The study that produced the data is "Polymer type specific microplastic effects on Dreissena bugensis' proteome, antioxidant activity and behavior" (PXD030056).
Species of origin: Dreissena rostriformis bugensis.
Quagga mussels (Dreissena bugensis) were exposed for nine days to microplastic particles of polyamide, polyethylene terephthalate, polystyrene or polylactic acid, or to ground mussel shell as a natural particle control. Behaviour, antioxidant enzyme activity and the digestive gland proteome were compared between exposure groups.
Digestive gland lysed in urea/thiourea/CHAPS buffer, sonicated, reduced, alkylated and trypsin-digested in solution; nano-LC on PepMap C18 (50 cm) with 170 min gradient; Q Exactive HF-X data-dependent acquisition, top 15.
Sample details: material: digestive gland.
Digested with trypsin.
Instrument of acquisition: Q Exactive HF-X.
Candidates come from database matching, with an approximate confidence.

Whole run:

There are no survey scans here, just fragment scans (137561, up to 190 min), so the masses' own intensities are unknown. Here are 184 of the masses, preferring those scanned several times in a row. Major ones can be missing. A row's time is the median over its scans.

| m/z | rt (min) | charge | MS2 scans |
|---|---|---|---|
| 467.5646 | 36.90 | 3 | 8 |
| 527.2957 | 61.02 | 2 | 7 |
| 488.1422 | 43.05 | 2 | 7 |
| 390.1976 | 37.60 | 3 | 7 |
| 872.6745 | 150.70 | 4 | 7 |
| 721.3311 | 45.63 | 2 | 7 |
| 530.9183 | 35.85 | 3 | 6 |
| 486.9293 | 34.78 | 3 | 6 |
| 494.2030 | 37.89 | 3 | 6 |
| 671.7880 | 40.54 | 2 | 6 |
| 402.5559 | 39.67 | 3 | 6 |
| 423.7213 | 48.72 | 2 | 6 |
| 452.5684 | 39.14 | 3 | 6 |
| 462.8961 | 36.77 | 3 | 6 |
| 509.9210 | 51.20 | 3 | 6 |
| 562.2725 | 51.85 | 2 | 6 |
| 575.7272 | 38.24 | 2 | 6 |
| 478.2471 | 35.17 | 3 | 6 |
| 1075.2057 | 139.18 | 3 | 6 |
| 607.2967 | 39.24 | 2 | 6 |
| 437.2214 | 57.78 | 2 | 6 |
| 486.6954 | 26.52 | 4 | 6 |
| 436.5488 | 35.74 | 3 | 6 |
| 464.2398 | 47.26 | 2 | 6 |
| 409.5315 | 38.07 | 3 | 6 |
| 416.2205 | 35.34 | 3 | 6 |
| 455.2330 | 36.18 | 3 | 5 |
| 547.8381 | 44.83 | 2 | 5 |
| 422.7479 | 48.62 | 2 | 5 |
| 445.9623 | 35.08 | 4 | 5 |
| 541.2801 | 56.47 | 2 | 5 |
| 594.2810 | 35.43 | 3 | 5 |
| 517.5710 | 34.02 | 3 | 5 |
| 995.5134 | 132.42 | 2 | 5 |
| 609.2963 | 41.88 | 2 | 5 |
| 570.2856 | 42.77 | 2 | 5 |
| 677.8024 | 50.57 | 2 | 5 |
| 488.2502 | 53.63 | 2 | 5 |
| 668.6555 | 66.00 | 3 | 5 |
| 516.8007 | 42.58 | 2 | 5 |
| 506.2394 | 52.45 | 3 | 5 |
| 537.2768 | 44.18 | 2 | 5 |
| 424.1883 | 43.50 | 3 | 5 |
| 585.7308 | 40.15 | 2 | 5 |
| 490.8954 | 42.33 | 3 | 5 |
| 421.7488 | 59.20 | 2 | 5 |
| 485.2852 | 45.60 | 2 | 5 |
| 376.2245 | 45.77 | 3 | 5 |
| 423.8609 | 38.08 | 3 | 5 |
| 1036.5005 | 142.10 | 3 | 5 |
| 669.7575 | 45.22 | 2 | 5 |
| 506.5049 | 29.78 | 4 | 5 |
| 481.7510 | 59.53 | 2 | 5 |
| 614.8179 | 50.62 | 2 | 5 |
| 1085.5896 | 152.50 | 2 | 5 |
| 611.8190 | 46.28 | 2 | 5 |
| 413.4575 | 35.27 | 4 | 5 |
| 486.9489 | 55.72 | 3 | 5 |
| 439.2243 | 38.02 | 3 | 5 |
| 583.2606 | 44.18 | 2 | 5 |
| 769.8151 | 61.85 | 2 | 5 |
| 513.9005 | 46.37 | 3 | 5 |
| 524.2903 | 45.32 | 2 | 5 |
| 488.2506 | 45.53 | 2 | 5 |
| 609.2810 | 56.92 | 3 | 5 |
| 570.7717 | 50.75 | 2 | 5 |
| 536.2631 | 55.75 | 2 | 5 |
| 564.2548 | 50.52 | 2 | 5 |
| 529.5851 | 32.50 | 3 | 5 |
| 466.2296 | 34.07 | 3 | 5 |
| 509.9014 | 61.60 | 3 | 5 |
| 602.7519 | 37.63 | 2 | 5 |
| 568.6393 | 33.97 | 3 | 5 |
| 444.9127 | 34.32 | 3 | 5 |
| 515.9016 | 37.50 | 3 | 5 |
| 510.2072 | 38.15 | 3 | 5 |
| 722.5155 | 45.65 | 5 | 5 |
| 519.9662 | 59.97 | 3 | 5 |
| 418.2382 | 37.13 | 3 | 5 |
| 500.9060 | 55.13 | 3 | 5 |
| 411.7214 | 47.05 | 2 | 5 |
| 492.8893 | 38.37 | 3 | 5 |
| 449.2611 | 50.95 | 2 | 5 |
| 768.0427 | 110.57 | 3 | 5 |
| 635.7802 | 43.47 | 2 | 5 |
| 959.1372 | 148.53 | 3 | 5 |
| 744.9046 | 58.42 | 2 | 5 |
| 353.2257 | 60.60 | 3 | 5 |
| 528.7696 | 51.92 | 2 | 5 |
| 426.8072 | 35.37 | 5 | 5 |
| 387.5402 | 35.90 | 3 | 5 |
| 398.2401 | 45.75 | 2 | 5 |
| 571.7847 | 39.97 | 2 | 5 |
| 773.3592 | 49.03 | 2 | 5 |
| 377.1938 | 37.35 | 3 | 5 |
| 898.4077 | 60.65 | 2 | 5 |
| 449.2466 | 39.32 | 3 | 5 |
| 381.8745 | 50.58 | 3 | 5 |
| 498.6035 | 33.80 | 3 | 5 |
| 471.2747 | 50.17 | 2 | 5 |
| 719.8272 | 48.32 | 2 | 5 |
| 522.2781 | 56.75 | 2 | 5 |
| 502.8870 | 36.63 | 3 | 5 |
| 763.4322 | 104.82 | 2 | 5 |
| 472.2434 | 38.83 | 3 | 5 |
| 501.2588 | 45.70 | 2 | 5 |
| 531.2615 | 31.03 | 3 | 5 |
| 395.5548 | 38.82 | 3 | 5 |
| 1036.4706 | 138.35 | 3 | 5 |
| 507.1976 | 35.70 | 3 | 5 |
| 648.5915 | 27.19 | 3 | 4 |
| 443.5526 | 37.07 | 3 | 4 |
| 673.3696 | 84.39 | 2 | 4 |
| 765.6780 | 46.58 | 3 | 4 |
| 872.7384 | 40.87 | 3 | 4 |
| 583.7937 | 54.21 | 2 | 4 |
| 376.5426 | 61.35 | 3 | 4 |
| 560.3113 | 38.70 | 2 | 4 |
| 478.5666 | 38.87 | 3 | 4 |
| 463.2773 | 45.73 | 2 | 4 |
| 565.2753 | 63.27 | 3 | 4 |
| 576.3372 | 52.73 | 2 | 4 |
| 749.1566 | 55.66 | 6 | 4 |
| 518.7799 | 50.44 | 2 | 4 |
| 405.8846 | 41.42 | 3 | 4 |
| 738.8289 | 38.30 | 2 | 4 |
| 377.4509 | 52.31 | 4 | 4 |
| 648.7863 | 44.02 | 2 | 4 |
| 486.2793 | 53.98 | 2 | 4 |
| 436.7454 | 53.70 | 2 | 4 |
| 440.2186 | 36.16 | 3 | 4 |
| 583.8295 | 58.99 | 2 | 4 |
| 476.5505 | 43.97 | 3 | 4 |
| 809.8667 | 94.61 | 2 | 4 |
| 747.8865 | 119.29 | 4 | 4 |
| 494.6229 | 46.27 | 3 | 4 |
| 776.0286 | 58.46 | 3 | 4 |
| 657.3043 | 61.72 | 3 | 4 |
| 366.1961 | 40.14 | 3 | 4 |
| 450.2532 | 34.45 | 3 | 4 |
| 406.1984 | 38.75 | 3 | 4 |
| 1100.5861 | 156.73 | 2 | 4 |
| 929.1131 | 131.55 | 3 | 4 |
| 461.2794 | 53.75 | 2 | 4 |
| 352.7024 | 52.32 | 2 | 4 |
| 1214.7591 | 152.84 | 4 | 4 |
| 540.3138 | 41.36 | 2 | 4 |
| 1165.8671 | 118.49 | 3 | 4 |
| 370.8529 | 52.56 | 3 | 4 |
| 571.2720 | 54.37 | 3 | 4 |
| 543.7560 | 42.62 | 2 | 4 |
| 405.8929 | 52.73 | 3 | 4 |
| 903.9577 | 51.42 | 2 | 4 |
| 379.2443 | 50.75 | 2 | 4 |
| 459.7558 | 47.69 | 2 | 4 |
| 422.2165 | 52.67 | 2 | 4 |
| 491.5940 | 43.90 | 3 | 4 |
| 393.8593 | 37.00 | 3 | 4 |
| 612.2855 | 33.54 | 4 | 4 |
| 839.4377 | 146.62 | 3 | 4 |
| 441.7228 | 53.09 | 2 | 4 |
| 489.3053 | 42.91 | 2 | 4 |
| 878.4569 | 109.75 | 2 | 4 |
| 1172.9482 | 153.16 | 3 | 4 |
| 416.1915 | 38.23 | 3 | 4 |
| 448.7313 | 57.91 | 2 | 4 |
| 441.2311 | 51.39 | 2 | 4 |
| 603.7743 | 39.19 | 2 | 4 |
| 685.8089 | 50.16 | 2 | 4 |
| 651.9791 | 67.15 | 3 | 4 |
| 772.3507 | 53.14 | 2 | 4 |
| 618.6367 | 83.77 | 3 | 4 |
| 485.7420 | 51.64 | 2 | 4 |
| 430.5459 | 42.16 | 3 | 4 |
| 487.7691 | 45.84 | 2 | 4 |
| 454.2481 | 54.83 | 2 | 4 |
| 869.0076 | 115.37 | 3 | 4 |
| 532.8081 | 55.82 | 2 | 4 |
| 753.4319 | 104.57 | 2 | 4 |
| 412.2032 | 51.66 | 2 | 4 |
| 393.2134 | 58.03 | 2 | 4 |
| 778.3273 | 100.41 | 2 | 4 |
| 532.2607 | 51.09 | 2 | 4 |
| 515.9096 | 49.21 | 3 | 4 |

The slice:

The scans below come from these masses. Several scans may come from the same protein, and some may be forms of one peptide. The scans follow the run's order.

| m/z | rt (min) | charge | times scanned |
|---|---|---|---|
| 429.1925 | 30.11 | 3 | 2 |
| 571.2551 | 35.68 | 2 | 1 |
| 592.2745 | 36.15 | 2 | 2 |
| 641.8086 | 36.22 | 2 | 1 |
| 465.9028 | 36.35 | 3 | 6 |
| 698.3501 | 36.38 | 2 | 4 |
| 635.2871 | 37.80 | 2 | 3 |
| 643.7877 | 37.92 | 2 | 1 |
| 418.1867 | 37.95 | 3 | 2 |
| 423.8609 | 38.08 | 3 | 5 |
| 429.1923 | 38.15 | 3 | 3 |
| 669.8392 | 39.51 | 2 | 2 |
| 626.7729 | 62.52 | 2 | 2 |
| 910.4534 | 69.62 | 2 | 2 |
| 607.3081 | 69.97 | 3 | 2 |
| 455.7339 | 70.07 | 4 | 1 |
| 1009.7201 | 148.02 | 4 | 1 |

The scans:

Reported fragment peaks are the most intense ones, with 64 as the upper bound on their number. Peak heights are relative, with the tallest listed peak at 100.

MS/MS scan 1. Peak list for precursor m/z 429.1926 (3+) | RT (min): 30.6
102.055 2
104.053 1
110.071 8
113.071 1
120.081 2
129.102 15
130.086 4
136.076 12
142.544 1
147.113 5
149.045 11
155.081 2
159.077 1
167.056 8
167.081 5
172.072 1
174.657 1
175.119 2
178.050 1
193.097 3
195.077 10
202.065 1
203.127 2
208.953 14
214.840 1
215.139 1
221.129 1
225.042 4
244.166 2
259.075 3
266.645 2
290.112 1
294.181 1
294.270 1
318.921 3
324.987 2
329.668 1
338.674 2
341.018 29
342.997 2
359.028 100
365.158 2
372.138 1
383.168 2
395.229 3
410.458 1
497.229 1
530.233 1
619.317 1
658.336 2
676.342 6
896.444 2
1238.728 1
Fragment annotation:
mz,ion
104.053,imm. M
110.071,imm. H
120.081,imm. F
129.102,y1-H2O
130.086,y1-NH3
136.076,imm. Y
147.113,y1
259.075,b2-NH3
266.645,y4^2
294.181,y2
329.668,y6-H2O^2
338.674,y6^2
372.138,b3-H2O
383.168,b4-CH4SO
395.229,y3
497.229,y9-NH3^2
619.317,y5
658.336,y6-H2O
676.342,y6
Best hit: QM[Oxidation]NGYGSHTFK
Match confidence: 0.99
Runners-up: nothing close
Protein: Catalase (DPMN_042143, A0A9D4HWP6, Dreissena polymorpha)

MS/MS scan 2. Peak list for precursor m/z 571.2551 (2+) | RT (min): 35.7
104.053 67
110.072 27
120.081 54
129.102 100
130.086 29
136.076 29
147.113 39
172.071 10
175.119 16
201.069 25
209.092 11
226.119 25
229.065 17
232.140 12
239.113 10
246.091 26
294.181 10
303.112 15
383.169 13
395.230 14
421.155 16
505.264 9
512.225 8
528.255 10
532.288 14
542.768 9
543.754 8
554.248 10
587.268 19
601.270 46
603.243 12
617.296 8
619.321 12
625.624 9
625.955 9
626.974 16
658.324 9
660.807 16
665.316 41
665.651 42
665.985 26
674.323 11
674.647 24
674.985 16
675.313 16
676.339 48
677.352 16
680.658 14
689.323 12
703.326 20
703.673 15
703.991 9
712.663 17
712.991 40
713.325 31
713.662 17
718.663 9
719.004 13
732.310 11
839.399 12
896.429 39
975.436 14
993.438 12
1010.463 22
Relative to scan 1, the neutral mass is about 144.06 Da lighter. The peaks in common include that scan's y1, y2, y3, y5 and y6.
Fragment annotation:
mz,ion
104.053,imm. M
110.072,imm. H
120.081,imm. F
129.102,y1-H2O
130.086,y1-NH3
136.076,imm. Y
147.113,y1
229.065,b2-NH3
246.091,b2
294.181,y2
303.112,b3
383.169,int. GSHT
395.230,y3
532.288,y4
619.321,y5
658.324,y6-H2O
676.339,y6
839.399,y7
896.429,y8
993.438,y9-NH3
1010.463,y9
Best hit: MNGYGSHTFK
Match confidence: 0.99
Runners-up: nothing close
Protein: Catalase (DPMN_042143, A0A9D4HWP6, Dreissena polymorpha)

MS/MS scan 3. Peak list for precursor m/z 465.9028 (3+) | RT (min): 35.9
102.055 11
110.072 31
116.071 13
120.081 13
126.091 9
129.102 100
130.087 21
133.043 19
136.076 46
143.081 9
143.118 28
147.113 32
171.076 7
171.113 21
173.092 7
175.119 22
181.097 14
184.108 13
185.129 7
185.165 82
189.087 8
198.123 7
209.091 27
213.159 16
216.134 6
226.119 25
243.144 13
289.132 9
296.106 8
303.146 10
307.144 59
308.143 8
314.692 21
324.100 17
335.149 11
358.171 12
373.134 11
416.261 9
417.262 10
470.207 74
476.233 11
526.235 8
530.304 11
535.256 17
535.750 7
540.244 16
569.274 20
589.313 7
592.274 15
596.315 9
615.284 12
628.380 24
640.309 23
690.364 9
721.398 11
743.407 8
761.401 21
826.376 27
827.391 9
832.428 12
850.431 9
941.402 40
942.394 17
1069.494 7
Fragment annotation:
mz,ion
102.055,imm. E
129.102,y1-H2O
130.087,y1-NH3
133.043,imm. C(cam)
136.076,imm. Y
147.113,y1
185.165,a2
213.159,b2
289.132,y2-H2O
307.144,y2
358.171,int. NKD
373.134,int. DGEA
470.207,y3
535.256,y9^2
569.274,y4
592.274,y10^2
640.309,y5
826.376,y7
941.402,y8
1069.494,y9
Best hit: LVNKDGEAVYC[Carbamidomethyl]K
Match confidence: 0.99
Runners-up: nothing close
Protein: Catalase (DPMN_042143, A0A9D4HWP6, Dreissena polymorpha)

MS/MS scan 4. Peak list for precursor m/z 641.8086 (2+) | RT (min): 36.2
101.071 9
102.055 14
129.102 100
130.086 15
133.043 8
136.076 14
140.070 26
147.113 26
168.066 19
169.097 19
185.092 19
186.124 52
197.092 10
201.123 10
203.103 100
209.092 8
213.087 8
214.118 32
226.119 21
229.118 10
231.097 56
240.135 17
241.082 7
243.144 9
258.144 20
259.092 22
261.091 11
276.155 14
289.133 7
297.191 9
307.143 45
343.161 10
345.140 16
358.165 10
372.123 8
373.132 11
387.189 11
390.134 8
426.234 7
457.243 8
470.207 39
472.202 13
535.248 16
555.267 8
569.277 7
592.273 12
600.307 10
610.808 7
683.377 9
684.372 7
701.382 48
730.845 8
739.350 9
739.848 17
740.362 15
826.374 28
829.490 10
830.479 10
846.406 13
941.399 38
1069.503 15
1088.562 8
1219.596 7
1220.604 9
Relative to scan 3, the neutral mass is about 113.08 Da lighter. Recurring here: scan 3's y2, y3, y4, y7, y8, y9, y9^2 and y10^2.
Fragment annotation:
mz,ion
102.055,imm. E
129.102,y1-H2O
130.086,y1-NH3
133.043,imm. C(cam)
136.076,imm. Y
147.113,y1
186.124,a2
197.092,b2-NH3
214.118,b2
289.133,y2-H2O
307.143,y2
373.132,int. DGEA
457.243,b4
470.207,y3
535.248,y9^2
569.277,y4
592.273,y10^2
826.374,y7
941.399,y8
1069.503,y9
Best hit: VNKDGEAVYC[Carbamidomethyl]K
Match confidence: 0.99
Runners-up: nothing close
Protein: Catalase (DPMN_042143, A0A9D4HWP6, Dreissena polymorpha)

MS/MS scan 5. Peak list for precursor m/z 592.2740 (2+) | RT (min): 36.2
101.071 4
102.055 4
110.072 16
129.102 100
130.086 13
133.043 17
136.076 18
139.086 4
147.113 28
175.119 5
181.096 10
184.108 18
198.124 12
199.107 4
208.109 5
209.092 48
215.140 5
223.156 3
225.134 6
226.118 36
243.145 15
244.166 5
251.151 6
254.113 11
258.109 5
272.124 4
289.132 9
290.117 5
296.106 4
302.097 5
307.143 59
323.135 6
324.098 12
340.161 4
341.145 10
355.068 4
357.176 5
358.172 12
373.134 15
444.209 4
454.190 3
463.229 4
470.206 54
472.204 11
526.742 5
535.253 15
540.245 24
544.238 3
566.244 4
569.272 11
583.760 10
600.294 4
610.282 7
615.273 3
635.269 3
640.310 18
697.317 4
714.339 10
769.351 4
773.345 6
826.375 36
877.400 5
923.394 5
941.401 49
Compared with scan 4, the neutral mass is about 99.07 Da lighter. Shared peaks include scan 4's y1, y2, y3, y4, y7, y8 and y9^2. Shifted by that mass: that scan's b4 to 358.172 (b3 here).
Fragment annotation:
mz,ion
102.055,imm. E
129.102,y1-H2O
130.086,y1-NH3
133.043,imm. C(cam)
136.076,imm. Y
147.113,y1
225.134,b2-H2O
226.118,b2-NH3
243.145,b2
258.109,int. GEA
289.132,y2-H2O
290.117,y2-NH3
296.106,int. YC[Carbamidomethyl]-CO
302.097,int. DGE
307.143,y2
324.098,int. YC[Carbamidomethyl]
340.161,b3-H2O
341.145,b3-NH3
357.176,int. GEAV
358.172,b3
373.134,int. DGEA
470.206,y3
526.742,y9-NH3^2
535.253,y9^2
544.238,b5
569.272,y4
583.760,precursor-NH3^2
615.273,b6
640.310,y5
697.317,b7-NH3
714.339,b7
769.351,y6
826.375,y7
877.400,b8
923.394,y8-H2O
941.401,y8
Best hit: NKDGEAVYC[Carbamidomethyl]K
Match confidence: 0.99
Runners-up: nothing close
Protein: Catalase (DPMN_042143, A0A9D4HWP6, Dreissena polymorpha)

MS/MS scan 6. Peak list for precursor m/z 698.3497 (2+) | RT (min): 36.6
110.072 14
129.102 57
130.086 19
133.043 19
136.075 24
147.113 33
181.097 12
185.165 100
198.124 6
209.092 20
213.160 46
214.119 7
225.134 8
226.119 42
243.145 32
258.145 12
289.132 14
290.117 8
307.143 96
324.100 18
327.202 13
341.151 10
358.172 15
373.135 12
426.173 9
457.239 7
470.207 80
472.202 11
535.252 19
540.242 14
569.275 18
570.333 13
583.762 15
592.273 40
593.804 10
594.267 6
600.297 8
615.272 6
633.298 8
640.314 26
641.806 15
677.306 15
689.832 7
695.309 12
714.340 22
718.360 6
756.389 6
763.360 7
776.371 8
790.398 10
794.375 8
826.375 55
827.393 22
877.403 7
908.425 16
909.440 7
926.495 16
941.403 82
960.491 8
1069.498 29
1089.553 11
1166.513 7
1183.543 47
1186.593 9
Same neutral mass as scan 3, in a different charge state. The peaks in common include that scan's y3, y4, y5, y7, y8, y9, y9^2 and y10^2.
Fragment annotation:
mz,ion
129.102,y1-H2O
130.086,y1-NH3
133.043,imm. C(cam)
136.075,imm. Y
147.113,y1
185.165,a2
213.160,b2
214.119,int. VN
243.145,int. NK
289.132,y2-H2O
290.117,y2-NH3
307.143,y2
324.100,int. YC[Carbamidomethyl]
327.202,b3
358.172,int. NKD
373.135,int. DGEA
457.239,int. VNKD
470.207,y3
535.252,y9^2
569.275,y4
583.762,y10-NH3^2
592.273,y10^2
633.298,y11-NH3^2
640.314,y5
641.806,y11^2
689.832,precursor-NH3^2
756.389,b7
826.375,y7
926.495,b9
941.403,y8
1069.498,y9
1089.553,b10
1166.513,y10-NH3
1183.543,y10
Best hit: LVNKDGEAVYC[Carbamidomethyl]K
Match confidence: 0.99
Runners-up: nothing close
Protein: Catalase (DPMN_042143, A0A9D4HWP6, Dreissena polymorpha)

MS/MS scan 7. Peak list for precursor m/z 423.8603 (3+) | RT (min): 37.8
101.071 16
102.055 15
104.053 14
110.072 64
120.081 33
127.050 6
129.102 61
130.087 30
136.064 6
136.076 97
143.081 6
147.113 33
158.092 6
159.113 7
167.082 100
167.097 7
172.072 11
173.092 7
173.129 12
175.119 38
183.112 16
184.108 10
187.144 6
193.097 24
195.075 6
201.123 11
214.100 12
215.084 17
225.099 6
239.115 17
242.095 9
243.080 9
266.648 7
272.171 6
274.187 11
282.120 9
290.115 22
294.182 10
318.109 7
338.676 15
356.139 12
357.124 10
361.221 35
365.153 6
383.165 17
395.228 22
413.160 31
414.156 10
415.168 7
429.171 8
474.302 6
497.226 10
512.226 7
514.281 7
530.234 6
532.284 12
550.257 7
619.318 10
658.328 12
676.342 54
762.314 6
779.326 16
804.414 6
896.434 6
Relative to scan 1, this peptide measures about 16.00 Da lighter. The peaks in common include scan 1's y1, y2, y3, y4^2, y5, y6 and y6^2.
Fragment annotation:
mz,ion
101.071,a1
104.053,imm. M
110.072,imm. H
120.081,imm. F
129.102,y1-H2O
130.087,y1-NH3
136.076,imm. Y
147.113,y1
172.072,int. NG
225.099,int. SH
239.115,int. HT
242.095,b2-H2O
243.080,b2-NH3
266.648,y4^2
282.120,int. GSH
294.182,y2
338.676,y6^2
356.139,b3-H2O
357.124,b3-NH3
383.165,int. GSHT
395.228,y3
413.160,b4-H2O
429.171,b8-H2O^2
497.226,y9-NH3^2
514.281,y4-H2O
532.284,y4
619.318,y5
658.328,y6-H2O
676.342,y6
896.434,y8
Best hit: QMNGYGSHTFK
Match confidence: 0.99
Runners-up: nothing close
Protein: Catalase (DPMN_042143, A0A9D4HWP6, Dreissena polymorpha)

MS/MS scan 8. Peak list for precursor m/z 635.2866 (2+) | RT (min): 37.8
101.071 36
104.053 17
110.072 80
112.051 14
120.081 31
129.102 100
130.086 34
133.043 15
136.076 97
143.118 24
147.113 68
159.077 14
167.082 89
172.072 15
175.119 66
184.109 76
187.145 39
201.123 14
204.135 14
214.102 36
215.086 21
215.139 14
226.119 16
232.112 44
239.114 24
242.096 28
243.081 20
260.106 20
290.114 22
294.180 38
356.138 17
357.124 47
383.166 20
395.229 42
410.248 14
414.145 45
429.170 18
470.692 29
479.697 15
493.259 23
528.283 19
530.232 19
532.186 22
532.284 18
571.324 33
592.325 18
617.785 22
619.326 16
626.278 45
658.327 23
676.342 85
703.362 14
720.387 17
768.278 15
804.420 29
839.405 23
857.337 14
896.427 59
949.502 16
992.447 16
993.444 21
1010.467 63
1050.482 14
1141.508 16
The same neutral mass as scan 7, in a different charge state and at about the same time. Shared peaks include that scan's y1, y2, y3, y4, y5, y6 and y8.
Fragment annotation:
mz,ion
101.071,a1
104.053,imm. M
110.072,imm. H
120.081,imm. F
129.102,y1-H2O
130.086,y1-NH3
136.076,imm. Y
147.113,y1
172.072,int. NG
232.112,a2
239.114,int. HT
242.096,b2-H2O
243.081,b2-NH3
260.106,b2
294.180,y2
356.138,b3-H2O
357.124,b3-NH3
383.166,int. GSHT
395.229,y3
414.145,b4-NH3
429.170,b8-H2O^2
479.697,b9-H2O^2
532.284,y4
619.326,y5
626.278,precursor-H2O^2
658.327,y6-H2O
676.342,y6
839.405,y7
857.337,b8-H2O
896.427,y8
993.444,y9-NH3
1010.467,y9
1141.508,y10
Best hit: QMNGYGSHTFK
Match confidence: 0.99
Runners-up: nothing close
Protein: Catalase (DPMN_042143, A0A9D4HWP6, Dreissena polymorpha)

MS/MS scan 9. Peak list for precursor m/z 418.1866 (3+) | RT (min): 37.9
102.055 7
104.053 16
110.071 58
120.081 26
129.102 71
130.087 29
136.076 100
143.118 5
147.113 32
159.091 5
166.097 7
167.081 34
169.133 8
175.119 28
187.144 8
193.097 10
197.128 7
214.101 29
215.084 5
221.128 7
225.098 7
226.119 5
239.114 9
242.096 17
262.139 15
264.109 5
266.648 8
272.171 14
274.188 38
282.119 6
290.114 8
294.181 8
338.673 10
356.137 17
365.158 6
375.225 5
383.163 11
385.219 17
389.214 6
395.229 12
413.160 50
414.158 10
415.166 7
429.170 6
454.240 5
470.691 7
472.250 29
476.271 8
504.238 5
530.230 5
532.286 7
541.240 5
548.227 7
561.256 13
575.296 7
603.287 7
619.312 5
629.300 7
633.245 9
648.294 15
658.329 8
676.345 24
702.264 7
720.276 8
Against scan 8, this peptide measures about 17.02 Da lighter. Shared peaks include scan 8's y1, y2, y3, y4, y5 and y6.
Fragment annotation:
mz,ion
104.053,imm. M
110.071,imm. H
120.081,imm. F
129.102,y1-H2O
130.087,y1-NH3
136.076,imm. Y
147.113,y1
215.084,a2
264.109,int. GSH-H2O
266.648,y4^2
282.119,int. GSH
294.181,y2
338.673,y6^2
395.229,y3
532.286,y4
619.312,y5
658.329,y6-H2O
676.345,y6
Best hit: [Gln->pyro-Glu]-QMNGYGSHTFK
Match confidence: 0.99
Runners-up: nothing close
Protein: Catalase (DPMN_042143, A0A9D4HWP6, Dreissena polymorpha)

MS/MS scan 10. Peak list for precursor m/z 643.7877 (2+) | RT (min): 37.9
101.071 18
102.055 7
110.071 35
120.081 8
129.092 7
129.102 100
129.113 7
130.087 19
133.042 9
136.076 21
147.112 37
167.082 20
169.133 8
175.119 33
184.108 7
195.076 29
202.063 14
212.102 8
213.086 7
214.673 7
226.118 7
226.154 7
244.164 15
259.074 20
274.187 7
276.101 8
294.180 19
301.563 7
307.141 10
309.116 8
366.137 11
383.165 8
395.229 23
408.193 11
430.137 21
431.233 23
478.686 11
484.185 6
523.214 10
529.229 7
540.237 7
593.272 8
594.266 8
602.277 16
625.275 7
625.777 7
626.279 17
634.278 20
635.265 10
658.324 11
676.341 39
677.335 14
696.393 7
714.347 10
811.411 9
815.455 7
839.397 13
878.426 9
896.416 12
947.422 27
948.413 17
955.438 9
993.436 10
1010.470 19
Fragment annotation:
mz,ion
101.071,a1
110.071,imm. H
120.081,imm. F
129.102,y1-H2O
130.087,y1-NH3
136.076,imm. Y
147.112,y1
212.102,b2-CH4SO
259.074,b2-NH3
276.101,b2
294.180,y2
383.165,b4-CH4SO
395.229,y3
430.137,b4-NH3
634.278,precursor-H2O^2
658.324,y6-H2O
676.341,y6
839.397,y7
878.426,y8-H2O
896.416,y8
993.436,y9-NH3
1010.470,y9
Best hit: QM[Oxidation]NGYGSHTFK picked at isotope +1
Match confidence: 0.99
Runners-up: nothing close
Protein: Catalase (DPMN_042143, A0A9D4HWP6, Dreissena polymorpha)

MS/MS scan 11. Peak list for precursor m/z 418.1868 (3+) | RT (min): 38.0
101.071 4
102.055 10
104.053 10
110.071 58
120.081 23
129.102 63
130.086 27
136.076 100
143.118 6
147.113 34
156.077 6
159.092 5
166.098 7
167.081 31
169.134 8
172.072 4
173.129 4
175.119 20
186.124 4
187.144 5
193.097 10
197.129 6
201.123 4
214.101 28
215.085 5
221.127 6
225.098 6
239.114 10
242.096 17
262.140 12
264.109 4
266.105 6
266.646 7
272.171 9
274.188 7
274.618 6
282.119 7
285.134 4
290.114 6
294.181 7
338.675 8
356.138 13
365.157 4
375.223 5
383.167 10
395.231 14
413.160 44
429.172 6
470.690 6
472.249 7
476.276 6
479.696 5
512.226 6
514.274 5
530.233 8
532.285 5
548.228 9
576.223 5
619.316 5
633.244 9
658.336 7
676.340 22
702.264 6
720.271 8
The same precursor as scan 9 and at about the same time. The peaks in common include scan 9's y1, y2, y3, y4, y4^2, y5, y6 and y6^2.
Fragment annotation:
mz,ion
101.071,imm. Q
104.053,imm. M
110.071,imm. H
120.081,imm. F
129.102,y1-H2O
130.086,y1-NH3
136.076,imm. Y
147.113,y1
172.072,int. NG
215.085,a2
225.098,int. SH
239.114,int. HT
264.109,int. GSH-H2O
266.646,y4^2
282.119,int. GSH
294.181,y2
338.675,y6^2
383.167,int. GSHT
395.231,y3
514.274,y4-H2O
532.285,y4
619.316,y5
658.336,y6-H2O
676.340,y6
Best hit: [Gln->pyro-Glu]-QMNGYGSHTFK
Match confidence: 0.99
Runners-up: nothing close
Protein: Catalase (DPMN_042143, A0A9D4HWP6, Dreissena polymorpha)

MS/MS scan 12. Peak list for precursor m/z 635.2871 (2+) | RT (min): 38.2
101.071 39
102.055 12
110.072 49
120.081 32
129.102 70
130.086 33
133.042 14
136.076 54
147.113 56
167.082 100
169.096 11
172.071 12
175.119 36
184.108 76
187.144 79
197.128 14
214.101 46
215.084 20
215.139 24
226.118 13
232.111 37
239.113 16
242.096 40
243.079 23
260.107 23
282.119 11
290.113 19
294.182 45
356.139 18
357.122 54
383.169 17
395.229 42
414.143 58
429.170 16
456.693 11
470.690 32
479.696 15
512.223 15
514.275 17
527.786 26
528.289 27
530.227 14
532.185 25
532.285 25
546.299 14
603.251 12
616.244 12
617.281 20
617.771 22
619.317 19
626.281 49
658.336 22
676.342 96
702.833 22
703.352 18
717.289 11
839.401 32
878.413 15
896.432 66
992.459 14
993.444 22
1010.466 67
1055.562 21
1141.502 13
Same neutral mass as scan 7, in a different charge state and at about the same time. Recurring here: scan 7's y1, y2, y3, y4, y5, y6 and y8.
Fragment annotation:
mz,ion
101.071,a1
110.072,imm. H
120.081,imm. F
129.102,y1-H2O
130.086,y1-NH3
136.076,imm. Y
147.113,y1
172.071,int. NG
232.111,a2
239.113,int. HT
242.096,b2-H2O
243.079,b2-NH3
260.107,b2
282.119,int. GSH
294.182,y2
356.139,b3-H2O
357.122,b3-NH3
383.169,int. GSHT
395.229,y3
414.143,b4-NH3
429.170,b8-H2O^2
479.696,b9-H2O^2
514.275,y4-H2O
532.285,y4
619.317,y5
626.281,precursor-H2O^2
658.336,y6-H2O
676.342,y6
839.401,y7
878.413,y8-H2O
896.432,y8
992.459,y9-H2O
993.444,y9-NH3
1010.466,y9
1141.502,y10
Best hit: QMNGYGSHTFK
Match confidence: 0.99
Runners-up: nothing close
Protein: Catalase (DPMN_042143, A0A9D4HWP6, Dreissena polymorpha)

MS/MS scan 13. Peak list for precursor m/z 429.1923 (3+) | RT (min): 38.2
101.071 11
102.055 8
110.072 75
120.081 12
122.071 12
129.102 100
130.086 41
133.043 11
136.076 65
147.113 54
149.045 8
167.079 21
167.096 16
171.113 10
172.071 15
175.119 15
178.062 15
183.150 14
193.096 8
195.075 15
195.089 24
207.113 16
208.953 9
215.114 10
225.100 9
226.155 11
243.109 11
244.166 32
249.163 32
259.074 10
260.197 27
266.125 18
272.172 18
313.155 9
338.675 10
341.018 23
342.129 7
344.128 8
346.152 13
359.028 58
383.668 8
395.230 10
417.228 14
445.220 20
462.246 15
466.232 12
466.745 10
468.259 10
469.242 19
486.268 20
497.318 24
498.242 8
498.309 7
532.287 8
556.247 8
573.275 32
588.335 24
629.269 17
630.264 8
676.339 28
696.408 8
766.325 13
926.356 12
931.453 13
The same precursor as scan 1, but 8 min later. The peaks in common include that scan's y1, y3, y6 and y6^2.
Fragment annotation:
mz,ion
101.071,a1
110.072,imm. H
120.081,imm. F
129.102,y1-H2O
130.086,y1-NH3
136.076,imm. Y
147.113,y1
259.074,b2-NH3
338.675,y6^2
395.230,y3
532.287,y4
676.339,y6
Best hit: QM[Oxidation]NGYGSHTFK
Match confidence: 0.90
Runners-up: nothing close
Protein: Catalase (DPMN_042143, A0A9D4HWP6, Dreissena polymorpha)

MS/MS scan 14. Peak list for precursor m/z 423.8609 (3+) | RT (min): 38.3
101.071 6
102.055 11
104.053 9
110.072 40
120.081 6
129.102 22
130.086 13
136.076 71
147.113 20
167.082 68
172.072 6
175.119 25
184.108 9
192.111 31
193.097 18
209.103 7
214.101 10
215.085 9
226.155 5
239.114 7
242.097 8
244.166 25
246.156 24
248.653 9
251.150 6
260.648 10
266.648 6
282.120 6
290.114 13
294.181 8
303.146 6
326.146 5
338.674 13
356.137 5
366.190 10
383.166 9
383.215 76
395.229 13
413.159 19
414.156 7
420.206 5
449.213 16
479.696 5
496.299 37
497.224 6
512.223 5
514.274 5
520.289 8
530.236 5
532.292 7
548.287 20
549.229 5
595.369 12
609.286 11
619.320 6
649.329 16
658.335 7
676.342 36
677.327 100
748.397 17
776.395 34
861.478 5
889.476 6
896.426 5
Same neutral mass as scan 12, in a different charge state and at about the same time. The peaks in common include that scan's y1, y2, y3, y4, y5, y6 and y8.
Fragment annotation:
mz,ion
101.071,a1
104.053,imm. M
110.072,imm. H
120.081,imm. F
129.102,y1-H2O
130.086,y1-NH3
136.076,imm. Y
147.113,y1
242.097,b2-H2O
266.648,y4^2
282.120,int. GSH
294.181,y2
326.146,int. SHT
338.674,y6^2
356.137,b3-H2O
383.166,int. GSHT
395.229,y3
413.159,b4-H2O
420.206,y7^2
479.696,b9-H2O^2
497.224,y9-NH3^2
514.274,y4-H2O
532.292,y4
619.320,y5
658.335,y6-H2O
676.342,y6
896.426,y8
Best hit: QMNGYGSHTFK
Match confidence: 0.99
Runners-up: nothing close
Protein: Catalase (DPMN_042143, A0A9D4HWP6, Dreissena polymorpha)

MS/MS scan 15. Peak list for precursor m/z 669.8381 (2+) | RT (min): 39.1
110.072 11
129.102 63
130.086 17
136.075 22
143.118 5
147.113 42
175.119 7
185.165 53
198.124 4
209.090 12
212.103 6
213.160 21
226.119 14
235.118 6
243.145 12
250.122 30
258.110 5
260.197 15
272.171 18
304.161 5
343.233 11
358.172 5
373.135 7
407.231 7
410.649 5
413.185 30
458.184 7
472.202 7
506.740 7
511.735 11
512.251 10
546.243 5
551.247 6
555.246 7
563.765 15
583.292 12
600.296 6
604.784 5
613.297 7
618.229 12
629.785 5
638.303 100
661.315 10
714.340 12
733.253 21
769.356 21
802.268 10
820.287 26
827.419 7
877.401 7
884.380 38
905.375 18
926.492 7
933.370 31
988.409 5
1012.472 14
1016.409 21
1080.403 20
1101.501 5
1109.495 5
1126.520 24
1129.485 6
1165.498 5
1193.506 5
Compared with scan 6, this peptide measures about 57.02 Da lighter. The peaks in common include scan 6's b2, b9 and y1. Moved by the same mass: that scan's y2 to 250.122, y3 to 413.185, y4 to 512.251, y5 to 583.292, y7 to 769.356.
Fragment annotation:
mz,ion
129.102,y1-H2O
130.086,y1-NH3
136.075,imm. Y
147.113,y1
185.165,a2
213.160,b2
243.145,int. NK
250.122,y2
258.110,int. GEA
358.172,int. NKD
373.135,int. DGEA
413.185,y3
506.740,y9^2
512.251,y4
555.246,y10-NH3^2
563.765,y10^2
583.292,y5
604.784,y11-NH3^2
613.297,y11^2
769.356,y7
827.419,b8
884.380,y8
926.492,b9
1012.472,y9
1109.495,y10-NH3
1126.520,y10
Best hit: LVNKDGEAVYCK
Match confidence: 0.99
Runners-up: nothing close
Protein: Catalase (DPMN_042143, A0A9D4HWP6, Dreissena polymorpha)

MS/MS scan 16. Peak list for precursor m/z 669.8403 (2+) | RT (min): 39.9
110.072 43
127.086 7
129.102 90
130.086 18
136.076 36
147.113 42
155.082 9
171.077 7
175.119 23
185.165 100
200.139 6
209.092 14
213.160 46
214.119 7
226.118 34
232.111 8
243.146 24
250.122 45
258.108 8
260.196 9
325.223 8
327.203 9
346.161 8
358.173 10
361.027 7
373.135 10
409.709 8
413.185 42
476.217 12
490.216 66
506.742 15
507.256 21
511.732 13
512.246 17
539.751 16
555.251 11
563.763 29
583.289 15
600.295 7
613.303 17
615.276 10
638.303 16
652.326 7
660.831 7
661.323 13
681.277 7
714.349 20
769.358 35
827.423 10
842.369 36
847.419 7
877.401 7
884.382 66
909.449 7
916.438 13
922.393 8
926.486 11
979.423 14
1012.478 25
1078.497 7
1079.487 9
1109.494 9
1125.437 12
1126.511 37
The same precursor as scan 15. Shared peaks include scan 15's y5, y7, y8, y9, y9^2, y10, y10^2 and y11^2.
Fragment annotation:
mz,ion
129.102,y1-H2O
130.086,y1-NH3
136.076,imm. Y
147.113,y1
185.165,a2
213.160,b2
214.119,int. VN
232.111,y2-H2O
243.146,int. NK
250.122,y2
258.108,int. GEA
327.203,b3
358.173,int. NKD
373.135,int. DGEA
413.185,y3
506.742,y9^2
555.251,y10-NH3^2
563.763,y10^2
583.289,y5
613.303,y11^2
660.831,precursor-H2O^2
661.323,precursor-NH3^2
769.358,y7
827.423,b8
884.382,y8
926.486,b9
1012.478,y9
1109.494,y10-NH3
1126.511,y10
Best hit: LVNKDGEAVYCK
Match confidence: 0.99
Runners-up: nothing close
Protein: Catalase (DPMN_042143, A0A9D4HWP6, Dreissena polymorpha)

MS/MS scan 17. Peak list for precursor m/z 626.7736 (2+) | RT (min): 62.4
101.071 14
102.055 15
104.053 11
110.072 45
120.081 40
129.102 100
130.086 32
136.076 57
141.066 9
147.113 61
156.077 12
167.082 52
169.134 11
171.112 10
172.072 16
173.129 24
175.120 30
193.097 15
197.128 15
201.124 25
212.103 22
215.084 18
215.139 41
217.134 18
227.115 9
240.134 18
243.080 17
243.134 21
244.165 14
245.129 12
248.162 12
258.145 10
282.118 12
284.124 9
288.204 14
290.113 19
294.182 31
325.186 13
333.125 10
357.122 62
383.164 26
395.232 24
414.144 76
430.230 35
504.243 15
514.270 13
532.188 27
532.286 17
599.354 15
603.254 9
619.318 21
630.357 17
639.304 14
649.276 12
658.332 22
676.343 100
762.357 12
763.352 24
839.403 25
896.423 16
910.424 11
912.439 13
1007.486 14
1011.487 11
Same neutral mass as scan 9, at another charge, but 25 min later. Recurring here: scan 9's y1, y2, y3, y4, y5 and y6.
Fragment annotation:
mz,ion
101.071,imm. Q
104.053,imm. M
110.072,imm. H
120.081,imm. F
129.102,y1-H2O
130.086,y1-NH3
136.076,imm. Y
147.113,y1
172.072,int. NG
215.084,a2
243.080,b2
282.118,int. GSH
294.182,y2
357.122,b3
383.164,int. GSHT
395.232,y3
414.144,b4
514.270,y4-H2O
532.286,y4
619.318,y5
658.332,y6-H2O
676.343,y6
839.403,y7
896.423,y8
Best hit: [Gln->pyro-Glu]-QMNGYGSHTFK
Match confidence: 0.99
Runners-up: nothing close
Protein: Catalase (DPMN_042143, A0A9D4HWP6, Dreissena polymorpha)

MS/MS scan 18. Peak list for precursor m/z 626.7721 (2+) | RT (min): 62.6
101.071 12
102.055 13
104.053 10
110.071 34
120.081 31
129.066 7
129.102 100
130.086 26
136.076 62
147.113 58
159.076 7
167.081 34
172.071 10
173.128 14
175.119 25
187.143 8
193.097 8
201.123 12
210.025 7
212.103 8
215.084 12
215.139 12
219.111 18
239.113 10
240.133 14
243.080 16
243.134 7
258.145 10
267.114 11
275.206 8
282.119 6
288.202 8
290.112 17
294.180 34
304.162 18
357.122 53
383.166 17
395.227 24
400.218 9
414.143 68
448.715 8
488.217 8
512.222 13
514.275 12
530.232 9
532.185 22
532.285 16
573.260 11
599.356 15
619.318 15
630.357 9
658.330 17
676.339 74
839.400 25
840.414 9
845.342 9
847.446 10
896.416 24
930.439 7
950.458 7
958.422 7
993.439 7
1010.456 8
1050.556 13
The same precursor as scan 17 and at about the same time. Shared peaks include scan 17's y1, y2, y3, y4, y5, y6, y7 and y8.
Fragment annotation:
mz,ion
101.071,imm. Q
104.053,imm. M
110.071,imm. H
120.081,imm. F
129.102,y1-H2O
130.086,y1-NH3
136.076,imm. Y
147.113,y1
172.071,int. NG
215.084,a2
239.113,int. HT
243.080,b2
282.119,int. GSH
294.180,y2
357.122,b3
383.166,int. GSHT
395.227,y3
414.143,b4
448.715,y8^2
514.275,y4-H2O
532.285,y4
619.318,y5
658.330,y6-H2O
676.339,y6
839.400,y7
896.416,y8
993.439,y9-NH3
1010.456,y9
Best hit: [Gln->pyro-Glu]-QMNGYGSHTFK
Match confidence: 0.99
Runners-up: nothing close
Protein: Catalase (DPMN_042143, A0A9D4HWP6, Dreissena polymorpha)

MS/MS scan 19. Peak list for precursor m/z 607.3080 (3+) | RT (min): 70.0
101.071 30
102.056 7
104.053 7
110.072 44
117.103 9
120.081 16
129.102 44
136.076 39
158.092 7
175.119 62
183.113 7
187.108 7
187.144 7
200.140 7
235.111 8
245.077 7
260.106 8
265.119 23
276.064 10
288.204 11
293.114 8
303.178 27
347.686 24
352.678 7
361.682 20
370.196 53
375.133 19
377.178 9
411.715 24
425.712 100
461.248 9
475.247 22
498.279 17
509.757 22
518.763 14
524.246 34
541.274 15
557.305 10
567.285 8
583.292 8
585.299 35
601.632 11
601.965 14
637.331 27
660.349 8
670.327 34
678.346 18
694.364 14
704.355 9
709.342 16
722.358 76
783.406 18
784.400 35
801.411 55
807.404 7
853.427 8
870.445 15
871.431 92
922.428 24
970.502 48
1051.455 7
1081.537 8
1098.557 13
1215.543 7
Fragment annotation:
mz,ion
101.071,imm. Q
102.056,imm. E
110.072,imm. H
120.081,imm. F
158.092,y1-NH3
175.119,y1
187.108,int. VS
352.678,b6-H2O^2
361.682,b6^2
377.178,y3
425.712,b7^2
475.247,b8^2
509.757,b9-H2O^2
518.763,b9^2
524.246,y4
541.274,y9-NH3^2
557.305,a5
567.285,b5-H2O
583.292,b10-H2O^2
585.299,b5
601.632,precursor-NH3^3
601.965,precursor-NH3^3 iso1
637.331,y5
694.364,a6
722.358,b6
784.400,y6
853.427,y7-H2O
871.431,y7
970.502,y8
1081.537,y9-NH3
1098.557,y9
Best hit: RPETTHQVSFLFSDR
Match confidence: 0.99
Runners-up: nothing close
Protein: Catalase (DPMN_042143, A0A9D4HWP6, Dreissena polymorpha)

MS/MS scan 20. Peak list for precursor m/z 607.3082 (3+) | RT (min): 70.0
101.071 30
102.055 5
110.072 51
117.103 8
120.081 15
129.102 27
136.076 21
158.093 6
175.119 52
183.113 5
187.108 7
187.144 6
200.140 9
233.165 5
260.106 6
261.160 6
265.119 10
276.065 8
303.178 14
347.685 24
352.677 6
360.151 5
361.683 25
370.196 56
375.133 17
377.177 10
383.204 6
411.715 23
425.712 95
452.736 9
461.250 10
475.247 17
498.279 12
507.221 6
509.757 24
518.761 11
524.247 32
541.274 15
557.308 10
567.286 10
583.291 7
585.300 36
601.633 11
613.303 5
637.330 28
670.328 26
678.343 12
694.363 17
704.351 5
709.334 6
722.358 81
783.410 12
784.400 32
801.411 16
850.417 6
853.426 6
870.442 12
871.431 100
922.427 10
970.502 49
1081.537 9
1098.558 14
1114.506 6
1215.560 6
The same precursor as scan 19 and at about the same time. The peaks in common include scan 19's y1, y3, y4, y5, y6, y7, y8 and y9.
Fragment annotation:
mz,ion
101.071,imm. Q
102.055,imm. E
110.072,imm. H
120.081,imm. F
158.093,y1-NH3
175.119,y1
187.108,int. VS
233.165,int. FL-CO
261.160,int. FL
352.677,b6-H2O^2
360.151,y3-NH3
361.683,b6^2
377.177,y3
383.204,b3
425.712,b7^2
475.247,b8^2
507.221,y4-NH3
509.757,b9-H2O^2
518.761,b9^2
524.247,y4
541.274,y9-NH3^2
557.308,a5
567.286,b5-H2O
583.291,b10-H2O^2
585.300,b5
601.633,precursor-NH3^3
637.330,y5
694.363,a6
704.351,b6-H2O
722.358,b6
784.400,y6
850.417,b7
853.426,y7-H2O
871.431,y7
970.502,y8
1081.537,y9-NH3
1098.558,y9
Best hit: RPETTHQVSFLFSDR
Match confidence: 0.99
Runners-up: nothing close
Protein: Catalase (DPMN_042143, A0A9D4HWP6, Dreissena polymorpha)

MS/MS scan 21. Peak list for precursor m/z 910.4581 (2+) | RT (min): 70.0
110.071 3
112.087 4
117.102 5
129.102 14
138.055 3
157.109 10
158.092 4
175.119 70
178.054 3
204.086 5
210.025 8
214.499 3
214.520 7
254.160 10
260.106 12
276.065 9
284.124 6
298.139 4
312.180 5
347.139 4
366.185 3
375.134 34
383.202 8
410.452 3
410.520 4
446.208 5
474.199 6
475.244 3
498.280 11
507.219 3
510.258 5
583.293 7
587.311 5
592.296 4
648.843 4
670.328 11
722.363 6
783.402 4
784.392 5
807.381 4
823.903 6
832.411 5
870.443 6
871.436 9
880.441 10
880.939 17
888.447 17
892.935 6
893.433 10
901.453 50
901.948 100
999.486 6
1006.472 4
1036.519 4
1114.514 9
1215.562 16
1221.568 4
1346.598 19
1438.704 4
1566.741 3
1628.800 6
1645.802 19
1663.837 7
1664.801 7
The same neutral mass as scan 19, in a different charge state and at about the same time. Recurring here: that scan's b6, b8^2, y1, y6 and y7.
Fragment annotation:
mz,ion
110.071,imm. H
112.087,imm. R-NH3
157.109,y1-H2O
158.092,y1-NH3
175.119,y1
254.160,b2
383.202,b3
475.244,b8^2
507.219,y4-NH3
510.258,b9-NH3^2
583.293,b10-H2O^2
592.296,b10^2
648.843,b11^2
722.363,b6
784.392,y6
823.903,y14-NH3^2
832.411,y14^2
871.436,y7
901.453,precursor-H2O^2
901.948,precursor-NH3^2
1036.519,b9
1566.741,y13
1628.800,b14-NH3
1645.802,b14
1663.837,y14
Best hit: RPETTHQVSFLFSDR
Match confidence: 0.99
Runners-up: nothing close
Protein: Catalase (DPMN_042143, A0A9D4HWP6, Dreissena polymorpha)

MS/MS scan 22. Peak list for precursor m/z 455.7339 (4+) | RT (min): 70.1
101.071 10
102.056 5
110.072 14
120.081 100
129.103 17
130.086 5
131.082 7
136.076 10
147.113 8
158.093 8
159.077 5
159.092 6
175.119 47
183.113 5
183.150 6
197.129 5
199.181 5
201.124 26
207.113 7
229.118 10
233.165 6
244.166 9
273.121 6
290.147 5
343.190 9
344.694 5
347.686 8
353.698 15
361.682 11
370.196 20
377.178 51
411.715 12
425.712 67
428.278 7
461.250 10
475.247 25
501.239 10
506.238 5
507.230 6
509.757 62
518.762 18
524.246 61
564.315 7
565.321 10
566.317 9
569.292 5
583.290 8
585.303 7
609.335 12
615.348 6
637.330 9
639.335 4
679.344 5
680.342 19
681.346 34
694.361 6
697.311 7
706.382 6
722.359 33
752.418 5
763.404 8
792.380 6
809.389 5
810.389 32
Same neutral mass as scan 20, at another charge and at about the same time. Recurring here: that scan's b6^2, b7^2, b8^2, b9^2, y1, y3, y4 and y5.
Fragment annotation:
mz,ion
101.071,imm. Q
102.056,imm. E
110.072,imm. H
120.081,imm. F
158.093,y1-NH3
175.119,y1
273.121,y2-NH3
290.147,y2
361.682,b6^2
377.178,y3
425.712,b7^2
475.247,b8^2
506.238,y4-H2O
509.757,b9-H2O^2
518.762,b9^2
524.246,y4
583.290,b10-H2O^2
585.303,b5
637.330,y5
694.361,a6
722.359,b6
Best hit: RPETTHQVSFLFSDR
Match confidence: 0.99
Runners-up: nothing close
Protein: Catalase (DPMN_042143, A0A9D4HWP6, Dreissena polymorpha)

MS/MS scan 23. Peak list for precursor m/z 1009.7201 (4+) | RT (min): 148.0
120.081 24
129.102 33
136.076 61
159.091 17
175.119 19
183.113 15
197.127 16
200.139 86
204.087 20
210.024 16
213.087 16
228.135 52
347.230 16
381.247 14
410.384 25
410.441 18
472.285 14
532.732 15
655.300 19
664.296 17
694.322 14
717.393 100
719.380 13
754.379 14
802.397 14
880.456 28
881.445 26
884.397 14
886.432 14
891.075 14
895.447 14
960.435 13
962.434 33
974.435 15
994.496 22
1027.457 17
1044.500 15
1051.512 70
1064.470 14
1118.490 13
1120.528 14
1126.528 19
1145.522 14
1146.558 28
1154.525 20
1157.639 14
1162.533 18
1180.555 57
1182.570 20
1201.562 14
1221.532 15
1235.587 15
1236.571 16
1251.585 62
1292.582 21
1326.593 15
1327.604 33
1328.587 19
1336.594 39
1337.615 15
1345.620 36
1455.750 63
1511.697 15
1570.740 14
Fragment annotation:
mz,ion
129.102,y1-H2O
136.076,imm. Y
159.091,imm. W
200.139,a2
213.087,int. DP
228.135,b2
347.230,y3
717.393,y6
880.456,y7
886.432,b9
891.075,b25^3
994.496,y8
1051.512,y9
1126.528,b12-NH3
1145.522,b22-NH3^2
1162.533,y10-H2O
1180.555,y10
1235.587,b23^2
1251.585,y11
1292.582,b24^2
1327.604,b14-H2O
1328.587,b14-NH3
1345.620,b14
Best hit: NLSADKAGELSGSDPDYAMRDLYNSIAEGNYPSWSLK picked at isotope +1
Match confidence: 0.50
Runners-up: NLSADKAGELSGSDPDYAMRDLYN[Deamidated]SIAEGNYPSWSLK (0.40)
Protein: Catalase (DPMN_042143, A0A9D4HWP6, Dreissena polymorpha)

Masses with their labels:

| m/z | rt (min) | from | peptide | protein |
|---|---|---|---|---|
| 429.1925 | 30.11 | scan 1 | QM[Oxidation]NGYGSHTFK | Catalase (A0A9D4HWP6) |
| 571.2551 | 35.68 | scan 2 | MNGYGSHTFK | Catalase (A0A9D4HWP6) |
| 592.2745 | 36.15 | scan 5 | NKDGEAVYC[Carbamidomethyl]K | Catalase (A0A9D4HWP6) |
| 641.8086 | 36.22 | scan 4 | VNKDGEAVYC[Carbamidomethyl]K | Catalase (A0A9D4HWP6) |
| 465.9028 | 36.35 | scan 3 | LVNKDGEAVYC[Carbamidomethyl]K | Catalase (A0A9D4HWP6) |
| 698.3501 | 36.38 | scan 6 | LVNKDGEAVYC[Carbamidomethyl]K | Catalase (A0A9D4HWP6) |
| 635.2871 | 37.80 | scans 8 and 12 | QMNGYGSHTFK | Catalase (A0A9D4HWP6) |
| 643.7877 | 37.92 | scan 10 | QM[Oxidation]NGYGSHTFK picked at isotope +1 | Catalase (A0A9D4HWP6) |
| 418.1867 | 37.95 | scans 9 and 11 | [Gln->pyro-Glu]-QMNGYGSHTFK | Catalase (A0A9D4HWP6) |
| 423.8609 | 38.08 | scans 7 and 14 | QMNGYGSHTFK | Catalase (A0A9D4HWP6) |
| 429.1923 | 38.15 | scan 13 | QM[Oxidation]NGYGSHTFK | Catalase (A0A9D4HWP6) |
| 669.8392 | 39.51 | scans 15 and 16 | LVNKDGEAVYCK | Catalase (A0A9D4HWP6) |
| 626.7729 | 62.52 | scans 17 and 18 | [Gln->pyro-Glu]-QMNGYGSHTFK | Catalase (A0A9D4HWP6) |
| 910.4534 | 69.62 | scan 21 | RPETTHQVSFLFSDR | Catalase (A0A9D4HWP6) |
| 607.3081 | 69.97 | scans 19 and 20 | RPETTHQVSFLFSDR | Catalase (A0A9D4HWP6) |
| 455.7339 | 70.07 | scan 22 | RPETTHQVSFLFSDR | Catalase (A0A9D4HWP6) |
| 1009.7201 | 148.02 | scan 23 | NLSADKAGELSGSDPDYAMRDLYNSIAEGNYPSWSLK picked at isotope +1 (uncertain) | Catalase (A0A9D4HWP6) |

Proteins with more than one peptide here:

- Scans 1, 2, 3, 4, 5, 6, 7, 8, 9, 10, 11, 12, 13, 14, 15, 16, 17, 18, 19, 20, 21, 22 and 23: 7 peptides of Catalase (DPMN_042143, A0A9D4HWP6, Dreissena polymorpha). These scans cover residues 186-200, 208-230 and 241-277 of its 510 residues.